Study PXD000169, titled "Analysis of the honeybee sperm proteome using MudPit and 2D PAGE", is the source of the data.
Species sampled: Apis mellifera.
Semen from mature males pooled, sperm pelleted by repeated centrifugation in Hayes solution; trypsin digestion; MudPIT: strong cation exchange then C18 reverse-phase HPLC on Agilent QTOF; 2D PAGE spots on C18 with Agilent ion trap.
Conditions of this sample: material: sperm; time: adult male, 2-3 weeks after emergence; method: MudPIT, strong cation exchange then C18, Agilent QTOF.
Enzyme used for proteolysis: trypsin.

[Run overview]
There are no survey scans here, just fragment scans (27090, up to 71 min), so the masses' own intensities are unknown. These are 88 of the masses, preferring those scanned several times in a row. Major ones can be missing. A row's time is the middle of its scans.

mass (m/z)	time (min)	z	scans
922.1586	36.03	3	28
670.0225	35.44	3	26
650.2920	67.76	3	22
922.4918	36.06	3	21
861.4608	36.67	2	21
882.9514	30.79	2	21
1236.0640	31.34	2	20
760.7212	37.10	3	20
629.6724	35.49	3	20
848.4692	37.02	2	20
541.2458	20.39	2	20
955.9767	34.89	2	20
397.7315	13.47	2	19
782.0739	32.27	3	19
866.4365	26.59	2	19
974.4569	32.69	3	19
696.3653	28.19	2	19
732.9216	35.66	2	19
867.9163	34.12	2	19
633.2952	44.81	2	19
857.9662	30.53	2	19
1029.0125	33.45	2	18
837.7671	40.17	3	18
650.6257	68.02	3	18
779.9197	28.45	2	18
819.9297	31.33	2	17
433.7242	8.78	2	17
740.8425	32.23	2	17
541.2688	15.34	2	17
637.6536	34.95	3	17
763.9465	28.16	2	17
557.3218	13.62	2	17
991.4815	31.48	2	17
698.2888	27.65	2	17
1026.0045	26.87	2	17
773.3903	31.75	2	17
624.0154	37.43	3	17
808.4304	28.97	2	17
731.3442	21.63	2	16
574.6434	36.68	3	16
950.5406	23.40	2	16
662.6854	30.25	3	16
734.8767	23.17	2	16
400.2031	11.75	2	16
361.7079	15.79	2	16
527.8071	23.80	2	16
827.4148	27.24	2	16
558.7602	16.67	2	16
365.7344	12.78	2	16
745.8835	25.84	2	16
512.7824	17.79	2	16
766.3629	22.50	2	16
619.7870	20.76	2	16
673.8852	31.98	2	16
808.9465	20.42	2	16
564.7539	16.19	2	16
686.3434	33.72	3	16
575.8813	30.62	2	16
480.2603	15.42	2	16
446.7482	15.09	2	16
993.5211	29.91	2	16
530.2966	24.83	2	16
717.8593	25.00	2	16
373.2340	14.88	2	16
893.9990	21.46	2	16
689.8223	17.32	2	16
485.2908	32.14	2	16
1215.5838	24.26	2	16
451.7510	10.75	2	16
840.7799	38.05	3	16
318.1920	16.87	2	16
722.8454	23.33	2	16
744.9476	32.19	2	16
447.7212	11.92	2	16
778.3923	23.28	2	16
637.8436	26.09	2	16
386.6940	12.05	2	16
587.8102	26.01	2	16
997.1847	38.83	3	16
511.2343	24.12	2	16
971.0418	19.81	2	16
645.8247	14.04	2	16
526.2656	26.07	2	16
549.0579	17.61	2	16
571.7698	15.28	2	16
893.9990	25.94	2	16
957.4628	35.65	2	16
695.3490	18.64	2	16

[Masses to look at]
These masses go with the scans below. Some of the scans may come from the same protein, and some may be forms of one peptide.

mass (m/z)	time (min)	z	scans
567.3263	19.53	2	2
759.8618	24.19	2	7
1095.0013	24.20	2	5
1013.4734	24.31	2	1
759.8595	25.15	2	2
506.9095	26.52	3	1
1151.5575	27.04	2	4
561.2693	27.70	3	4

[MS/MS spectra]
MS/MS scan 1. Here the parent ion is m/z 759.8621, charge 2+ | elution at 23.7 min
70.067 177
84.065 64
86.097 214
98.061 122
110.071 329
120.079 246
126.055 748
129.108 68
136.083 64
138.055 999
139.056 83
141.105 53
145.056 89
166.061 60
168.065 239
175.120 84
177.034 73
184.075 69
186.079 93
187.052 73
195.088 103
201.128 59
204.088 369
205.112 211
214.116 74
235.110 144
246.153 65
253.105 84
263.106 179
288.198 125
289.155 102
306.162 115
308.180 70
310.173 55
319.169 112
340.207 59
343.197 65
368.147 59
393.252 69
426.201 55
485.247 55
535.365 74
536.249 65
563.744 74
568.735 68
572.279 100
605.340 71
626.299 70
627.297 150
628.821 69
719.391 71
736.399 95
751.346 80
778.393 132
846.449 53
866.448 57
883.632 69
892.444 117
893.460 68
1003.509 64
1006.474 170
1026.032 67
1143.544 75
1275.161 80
Matches:
1. DFLHNNPFVEMR - 99%
Fragment matches: 70.07 (immonium P), 86.10 (immonium L/I), 110.07 (immonium H), 120.08 (immonium F), 175.12 (y1), 235.11 (a2), 263.11 (b2), 306.16 (y2), 572.28 (y9 2+), 627.30 (b5), 628.82 (y10 2+), 751.35 (precursor-NH3 2+), 778.39 (y6), 892.44 (y7), 893.46 (y7 M+1), 1006.47 (y8), 1143.54 (y9)

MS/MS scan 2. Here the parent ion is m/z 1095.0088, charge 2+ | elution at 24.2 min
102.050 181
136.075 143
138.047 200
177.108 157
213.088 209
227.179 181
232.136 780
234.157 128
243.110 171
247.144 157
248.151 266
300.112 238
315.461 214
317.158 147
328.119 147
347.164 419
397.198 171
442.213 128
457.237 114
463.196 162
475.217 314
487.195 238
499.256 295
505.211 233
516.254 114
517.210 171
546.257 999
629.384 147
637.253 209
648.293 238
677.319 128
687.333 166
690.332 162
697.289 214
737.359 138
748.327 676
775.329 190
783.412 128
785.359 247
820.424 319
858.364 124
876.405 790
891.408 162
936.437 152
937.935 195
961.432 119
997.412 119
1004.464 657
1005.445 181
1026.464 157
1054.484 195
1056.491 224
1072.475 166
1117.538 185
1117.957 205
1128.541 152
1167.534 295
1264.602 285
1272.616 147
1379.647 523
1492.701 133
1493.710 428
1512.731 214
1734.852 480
Matches:
1. YSGFGGQLDFIQGAAMAQDGR - 99%
Fragment matches: 136.08 (immonium Y), 232.14 (y2), 243.11 (int GGQ), 347.16 (y3), 475.22 (y4), 546.26 (y5), 677.32 (y6), 690.33 (y13 2+), 697.29 (b7), 748.33 (y7), 858.36 (y9-H2O), 876.41 (y9), 961.43 (y19-NH3 2+), 1004.46 (y10), 1054.48 (b10-H2O), 1072.48 (b10), 1117.54 (y11), 1167.53 (b11-H2O), 1264.60 (y12), 1379.65 (y13), 1492.70 (y14), 1512.73 (b15), 1734.85 (y17)

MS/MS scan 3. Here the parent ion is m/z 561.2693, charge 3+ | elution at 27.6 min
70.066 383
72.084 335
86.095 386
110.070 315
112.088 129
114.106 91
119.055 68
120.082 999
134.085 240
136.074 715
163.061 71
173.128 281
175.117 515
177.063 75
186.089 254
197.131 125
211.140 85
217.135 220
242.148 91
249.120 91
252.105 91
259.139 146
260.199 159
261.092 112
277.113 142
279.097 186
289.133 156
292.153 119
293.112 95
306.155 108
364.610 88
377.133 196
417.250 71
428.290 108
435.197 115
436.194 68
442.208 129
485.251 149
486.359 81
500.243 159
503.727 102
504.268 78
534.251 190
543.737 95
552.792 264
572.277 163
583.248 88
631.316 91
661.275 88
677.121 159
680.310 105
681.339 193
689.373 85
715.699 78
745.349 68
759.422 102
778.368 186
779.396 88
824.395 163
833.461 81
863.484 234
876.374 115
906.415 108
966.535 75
Against scan 1, the neutral mass is about 163.08 Da heavier. Shared peaks include scan 1's y1, y2 and y9 2+.
Matches:
1. YDFLHNNPFVEMR - 90%
Fragment matches: 70.07 (immonium P), 86.10 (immonium L/I), 110.07 (immonium H), 112.09 (immonium R-NH3), 120.08 (immonium F), 136.07 (immonium Y), 175.12 (y1), 252.11 (int HN), 261.09 (b2-H2O), 279.10 (b2), 289.13 (y2-NH3), 306.16 (y2), 435.20 (y3), 436.19 (y3 M+1), 503.73 (y8 2+), 534.25 (y4), 572.28 (y9 2+), 680.31 (b11-NH3 2+), 681.34 (y5), 745.35 (b12-H2O 2+), 778.37 (y6)

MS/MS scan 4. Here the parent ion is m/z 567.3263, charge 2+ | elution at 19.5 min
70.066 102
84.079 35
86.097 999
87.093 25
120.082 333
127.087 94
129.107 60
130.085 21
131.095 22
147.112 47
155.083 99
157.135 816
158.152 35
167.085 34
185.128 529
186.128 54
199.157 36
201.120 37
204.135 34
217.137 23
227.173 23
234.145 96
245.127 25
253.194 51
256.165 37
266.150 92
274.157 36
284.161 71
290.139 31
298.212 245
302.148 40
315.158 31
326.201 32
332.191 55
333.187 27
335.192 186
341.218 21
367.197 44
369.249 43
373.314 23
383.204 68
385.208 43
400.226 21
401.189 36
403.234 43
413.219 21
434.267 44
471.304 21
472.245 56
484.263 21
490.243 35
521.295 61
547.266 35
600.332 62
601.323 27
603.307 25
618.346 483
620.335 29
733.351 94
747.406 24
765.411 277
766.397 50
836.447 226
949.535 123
Matches:
1. AIIAFPSVTSK - 90%
Fragment matches: 70.07 (immonium P), 84.08 (immonium K-NH3), 86.10 (immonium L/I), 120.08 (immonium F), 130.09 (y1-NH3), 147.11 (y1), 157.14 (a2), 185.13 (b2), 186.13 (b2 M+1), 201.12 (int VT), 217.14 (int FP-CO), 227.17 (int II), 234.15 (y2), 245.13 (int FP), 266.15 (int PSV-H2O), 284.16 (int PSV), 298.21 (b3), 332.19 (int IAF), 335.19 (y3), 369.25 (b4), 383.20 (y7 2+), 385.21 (int PSVT), 434.27 (y4), 472.25 (int PSVTS), 521.30 (y5), 600.33 (y6-H2O), 601.32 (y6-NH3), 618.35 (y6), 747.41 (y7-H2O), 765.41 (y7), 836.45 (y8), 949.54 (y9)

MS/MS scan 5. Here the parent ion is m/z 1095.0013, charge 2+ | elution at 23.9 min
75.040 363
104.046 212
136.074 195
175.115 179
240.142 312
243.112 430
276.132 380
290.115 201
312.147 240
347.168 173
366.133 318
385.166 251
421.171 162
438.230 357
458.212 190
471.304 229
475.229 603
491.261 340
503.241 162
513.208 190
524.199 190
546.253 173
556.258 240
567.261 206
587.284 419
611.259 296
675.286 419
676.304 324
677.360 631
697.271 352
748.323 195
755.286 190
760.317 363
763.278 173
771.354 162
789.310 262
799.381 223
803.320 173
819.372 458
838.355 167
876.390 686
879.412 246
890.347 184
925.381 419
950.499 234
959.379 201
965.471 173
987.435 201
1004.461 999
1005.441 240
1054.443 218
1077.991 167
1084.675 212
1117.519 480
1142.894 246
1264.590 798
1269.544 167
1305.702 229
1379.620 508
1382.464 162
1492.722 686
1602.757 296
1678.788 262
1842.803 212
Same precursor as scan 2 and at about the same time. The peaks in common include that scan's y5, y7, y9, y10, y11, y12, y13 and y14.
Matches:
1. YSGFGGQLDFIQGAAMAQDGR - 99%
Fragment matches: 136.07 (immonium Y), 175.12 (y1), 290.12 (b3-H2O), 347.17 (y3), 458.21 (y4-NH3), 475.23 (y4), 546.25 (y5), 697.27 (b7), 748.32 (y7), 819.37 (y8), 876.39 (y9), 925.38 (b9), 987.44 (y10-NH3), 1004.46 (y10), 1054.44 (b10-H2O), 1117.52 (y11), 1264.59 (y12), 1379.62 (y13), 1492.72 (y14), 1602.76 (y15-H2O), 1842.80 (b18)

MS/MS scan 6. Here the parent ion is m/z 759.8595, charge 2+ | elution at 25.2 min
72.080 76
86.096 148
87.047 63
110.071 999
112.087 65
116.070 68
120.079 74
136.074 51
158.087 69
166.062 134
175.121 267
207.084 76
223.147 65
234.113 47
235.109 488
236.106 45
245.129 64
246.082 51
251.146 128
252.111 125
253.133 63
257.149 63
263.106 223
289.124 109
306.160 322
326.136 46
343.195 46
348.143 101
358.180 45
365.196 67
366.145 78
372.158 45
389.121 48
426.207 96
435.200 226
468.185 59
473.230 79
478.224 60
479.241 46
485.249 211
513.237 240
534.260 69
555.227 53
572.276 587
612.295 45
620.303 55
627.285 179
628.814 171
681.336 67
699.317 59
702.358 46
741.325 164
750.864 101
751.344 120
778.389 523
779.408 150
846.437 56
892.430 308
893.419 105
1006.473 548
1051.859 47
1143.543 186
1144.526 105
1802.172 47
The same precursor as scan 1. Recurring here: scan 1's y1, y2, y6, y7, y8, y9, y9 2+ and y10 2+.
Matches:
1. DFLHNNPFVEMR - 99%
Fragment matches: 72.08 (immonium V), 86.10 (immonium L/I), 110.07 (immonium H), 112.09 (immonium R-NH3), 120.08 (immonium F), 158.09 (y1-NH3), 175.12 (y1), 235.11 (a2), 245.13 (int PF), 251.15 (int LH), 252.11 (int HN), 263.11 (b2), 289.12 (y2-NH3), 306.16 (y2), 358.18 (b3-H2O), 365.20 (int LHN), 366.15 (int HNN), 435.20 (y3), 479.24 (int LHNN), 485.25 (a4), 513.24 (b4), 534.26 (y4), 572.28 (y9 2+), 620.30 (y10-NH3 2+), 627.29 (b5), 628.81 (y10 2+), 681.34 (y5), 702.36 (y11 2+), 741.33 (b6), 750.86 (precursor-H2O 2+), 751.34 (precursor-NH3 2+), 778.39 (y6), 892.43 (y7), 893.42 (y7 M+1), 1006.47 (y8), 1143.54 (y9)

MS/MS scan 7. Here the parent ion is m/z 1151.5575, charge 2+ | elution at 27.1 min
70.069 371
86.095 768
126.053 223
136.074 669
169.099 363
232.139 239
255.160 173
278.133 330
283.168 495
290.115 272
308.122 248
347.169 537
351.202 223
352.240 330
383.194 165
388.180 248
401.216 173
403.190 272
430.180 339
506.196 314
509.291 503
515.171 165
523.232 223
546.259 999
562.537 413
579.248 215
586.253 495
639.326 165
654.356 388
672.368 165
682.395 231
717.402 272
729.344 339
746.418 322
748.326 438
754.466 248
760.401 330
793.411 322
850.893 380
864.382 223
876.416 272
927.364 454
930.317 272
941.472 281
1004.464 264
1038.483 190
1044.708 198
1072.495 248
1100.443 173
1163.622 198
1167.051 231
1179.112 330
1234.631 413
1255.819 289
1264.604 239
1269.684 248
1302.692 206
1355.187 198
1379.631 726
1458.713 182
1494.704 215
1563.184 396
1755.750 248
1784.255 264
Relative to scan 2, this peptide measures about 113.10 Da heavier. Shared peaks include that scan's y2, y3, y5, y7, y9, y10, y12 and y13.
Matches:
1. LYSGFGGQLDFIQGAAMAQDGR - 90%
Fragment matches: 86.10 (immonium L/I), 136.07 (immonium Y), 232.14 (y2), 290.12 (int YSG-H2O), 308.12 (int YSG), 347.17 (y3), 403.19 (b4-H2O), 546.26 (y5), 748.33 (y7), 876.42 (y9), 941.47 (y18 2+), 1004.46 (y10), 1038.48 (b10), 1264.60 (y12), 1379.63 (y13)

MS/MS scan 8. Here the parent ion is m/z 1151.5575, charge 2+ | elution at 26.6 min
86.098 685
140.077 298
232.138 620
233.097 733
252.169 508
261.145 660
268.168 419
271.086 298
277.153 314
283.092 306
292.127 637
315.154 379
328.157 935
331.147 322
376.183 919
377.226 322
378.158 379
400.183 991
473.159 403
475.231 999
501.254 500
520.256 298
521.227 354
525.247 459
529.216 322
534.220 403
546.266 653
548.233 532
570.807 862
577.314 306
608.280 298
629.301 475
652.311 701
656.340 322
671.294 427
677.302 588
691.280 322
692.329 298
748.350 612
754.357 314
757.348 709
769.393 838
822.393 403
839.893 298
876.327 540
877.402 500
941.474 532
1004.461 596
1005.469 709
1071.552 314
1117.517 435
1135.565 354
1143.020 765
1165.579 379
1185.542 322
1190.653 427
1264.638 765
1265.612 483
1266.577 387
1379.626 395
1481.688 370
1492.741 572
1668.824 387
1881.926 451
Same precursor as scan 7. Recurring here: that scan's y2, y5, y10, y13 and y18 2+.
Matches:
1. LYSGFGGQLDFIQGAAMAQDGR - 90%
Fragment matches: 86.10 (immonium L/I), 232.14 (y2), 277.15 (b2), 292.13 (int SGF), 328.16 (int QGAA), 331.15 (int MAQ), 376.18 (int LDF), 475.23 (y4), 529.22 (y5-NH3), 546.27 (y5), 677.30 (y6), 748.35 (y7), 941.47 (y18 2+), 1004.46 (y10), 1005.47 (y10 M+1), 1117.52 (y11), 1143.02 (precursor-NH3 2+), 1185.54 (b11), 1264.64 (y12), 1379.63 (y13), 1492.74 (y14), 1881.93 (y18)

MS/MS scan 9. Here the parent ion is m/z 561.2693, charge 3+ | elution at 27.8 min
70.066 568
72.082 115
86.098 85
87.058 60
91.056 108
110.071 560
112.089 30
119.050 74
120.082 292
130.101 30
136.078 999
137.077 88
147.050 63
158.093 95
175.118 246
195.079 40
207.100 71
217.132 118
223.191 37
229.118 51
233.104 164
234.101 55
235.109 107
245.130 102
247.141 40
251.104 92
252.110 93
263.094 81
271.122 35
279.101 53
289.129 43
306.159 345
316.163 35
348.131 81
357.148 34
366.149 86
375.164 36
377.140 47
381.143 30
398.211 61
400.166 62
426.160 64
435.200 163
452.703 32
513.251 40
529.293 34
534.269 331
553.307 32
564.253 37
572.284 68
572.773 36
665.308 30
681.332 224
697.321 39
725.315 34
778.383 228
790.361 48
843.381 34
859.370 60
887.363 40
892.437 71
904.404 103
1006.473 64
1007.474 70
Same precursor as scan 3 and at about the same time. The peaks in common include that scan's b2, y1, y2, y3, y5, y6 and y9 2+.
Matches:
1. YDFLHNNPFVEMR - 90%
Fragment matches: 70.07 (immonium P), 72.08 (immonium V), 86.10 (immonium L/I), 87.06 (immonium N), 110.07 (immonium H), 112.09 (immonium R-NH3), 120.08 (immonium F), 136.08 (immonium Y), 158.09 (y1-NH3), 175.12 (y1), 217.13 (int PF-CO), 229.12 (int VE), 245.13 (int PF), 247.14 (int FV), 251.10 (a2), 252.11 (int HN), 279.10 (b2), 289.13 (y2-NH3), 306.16 (y2), 366.15 (int HNN), 426.16 (b3), 435.20 (y3), 452.70 (b7 2+), 513.25 (int DFLH), 534.27 (y4), 572.28 (y9 2+), 681.33 (y5), 778.38 (y6), 790.36 (b6), 887.36 (b7-NH3), 892.44 (y7), 904.40 (b7), 1006.47 (y8), 1007.47 (y8 M+1)

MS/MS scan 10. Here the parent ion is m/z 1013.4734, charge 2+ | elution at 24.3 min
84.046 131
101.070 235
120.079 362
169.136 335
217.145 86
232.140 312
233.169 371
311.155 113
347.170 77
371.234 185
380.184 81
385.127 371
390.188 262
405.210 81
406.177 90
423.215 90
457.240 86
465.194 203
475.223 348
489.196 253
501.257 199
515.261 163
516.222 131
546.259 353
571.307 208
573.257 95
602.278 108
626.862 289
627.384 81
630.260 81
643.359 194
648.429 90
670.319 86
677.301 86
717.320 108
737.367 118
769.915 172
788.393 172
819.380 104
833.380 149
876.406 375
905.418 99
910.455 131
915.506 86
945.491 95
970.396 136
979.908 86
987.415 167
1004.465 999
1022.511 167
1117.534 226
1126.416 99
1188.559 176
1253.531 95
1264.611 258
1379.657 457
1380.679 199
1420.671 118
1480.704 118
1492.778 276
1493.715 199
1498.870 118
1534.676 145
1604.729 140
Compared with scan 5, the neutral mass is about 163.06 Da lighter. Recurring here: scan 5's y3, y4, y5, y8, y9, y10, y11 and y12.
Matches:
1. SGFGGQLDFIQGAAMAQDGR - 99%
Fragment matches: 84.05 (immonium Q-NH3), 101.07 (immonium Q), 120.08 (immonium F), 232.14 (y2), 347.17 (y3), 406.18 (b5), 475.22 (y4), 516.22 (b6-H2O), 546.26 (y5), 677.30 (y6), 819.38 (y8), 876.41 (y9), 987.42 (y10-NH3), 1004.47 (y10), 1022.51 (b10), 1117.53 (y11), 1264.61 (y12), 1379.66 (y13), 1380.68 (y13 M+1), 1480.70 (b15), 1492.78 (y14), 1534.68 (b16-NH3)

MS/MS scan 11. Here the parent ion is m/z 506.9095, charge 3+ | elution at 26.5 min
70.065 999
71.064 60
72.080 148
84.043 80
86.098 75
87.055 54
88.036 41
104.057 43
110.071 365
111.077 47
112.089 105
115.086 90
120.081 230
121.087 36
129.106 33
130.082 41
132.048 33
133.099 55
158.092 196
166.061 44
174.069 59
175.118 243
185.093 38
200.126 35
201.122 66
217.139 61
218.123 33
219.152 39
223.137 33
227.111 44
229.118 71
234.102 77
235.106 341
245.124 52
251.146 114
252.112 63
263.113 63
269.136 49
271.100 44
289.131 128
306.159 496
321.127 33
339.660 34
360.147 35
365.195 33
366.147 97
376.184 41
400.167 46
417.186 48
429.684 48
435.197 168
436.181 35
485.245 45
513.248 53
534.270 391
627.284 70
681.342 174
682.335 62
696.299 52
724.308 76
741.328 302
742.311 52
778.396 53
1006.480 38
Same neutral mass as scan 6, in a different charge state. Recurring here: that scan's b6, y1, y2, y3, y4, y5, y6 and y8.
Matches:
1. DFLHNNPFVEMR - 99%
Fragment matches: 70.07 (immonium P), 72.08 (immonium V), 84.04 (immonium E-H2O), 86.10 (immonium L/I), 87.06 (immonium N), 88.04 (a1), 110.07 (immonium H), 111.08 (immonium H M+1), 112.09 (immonium R-NH3), 120.08 (immonium F), 121.09 (immonium F M+1), 158.09 (y1-NH3), 175.12 (y1), 201.12 (int VE-CO), 229.12 (int VE), 235.11 (a2), 245.12 (int PF), 251.15 (int LH), 252.11 (int HN), 289.13 (y2-NH3), 306.16 (y2), 365.20 (int LHN), 366.15 (int HNN), 376.18 (b3), 417.19 (y3-H2O), 435.20 (y3), 485.25 (a4), 513.25 (b4), 534.27 (y4), 627.28 (b5), 681.34 (y5), 682.34 (y5 M+1), 724.31 (b6-NH3), 741.33 (b6), 778.40 (y6), 1006.48 (y8)

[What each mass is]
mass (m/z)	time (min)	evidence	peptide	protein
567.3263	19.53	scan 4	AIIAFPSVTSK	Uncharacterized protein LOC409179 (A0A7M7R3E7)
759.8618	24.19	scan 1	DFLHNNPFVEMR	Uncharacterized protein LOC409179 (A0A7M7R3E7)
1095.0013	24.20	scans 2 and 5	YSGFGGQLDFIQGAAMAQDGR	Uncharacterized protein LOC409179 (A0A7M7R3E7)
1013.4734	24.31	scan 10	SGFGGQLDFIQGAAMAQDGR	Uncharacterized protein LOC409179 (A0A7M7R3E7)
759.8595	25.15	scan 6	DFLHNNPFVEMR	Uncharacterized protein LOC409179 (A0A7M7R3E7)
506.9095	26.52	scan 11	DFLHNNPFVEMR	Uncharacterized protein LOC409179 (A0A7M7R3E7)
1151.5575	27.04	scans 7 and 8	LYSGFGGQLDFIQGAAMAQDGR	Uncharacterized protein LOC409179 (A0A7M7R3E7)
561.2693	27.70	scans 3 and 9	YDFLHNNPFVEMR	Uncharacterized protein LOC409179 (A0A7M7R3E7)

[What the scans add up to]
- Scans 1, 2, 3, 4, 5, 6, 7, 8, 9, 10 and 11: 6 peptides of Uncharacterized protein LOC409179 (409179, A0A7M7R3E7). These scans cover residues 315-327, 368-389 and 392-402 of its 476 residues.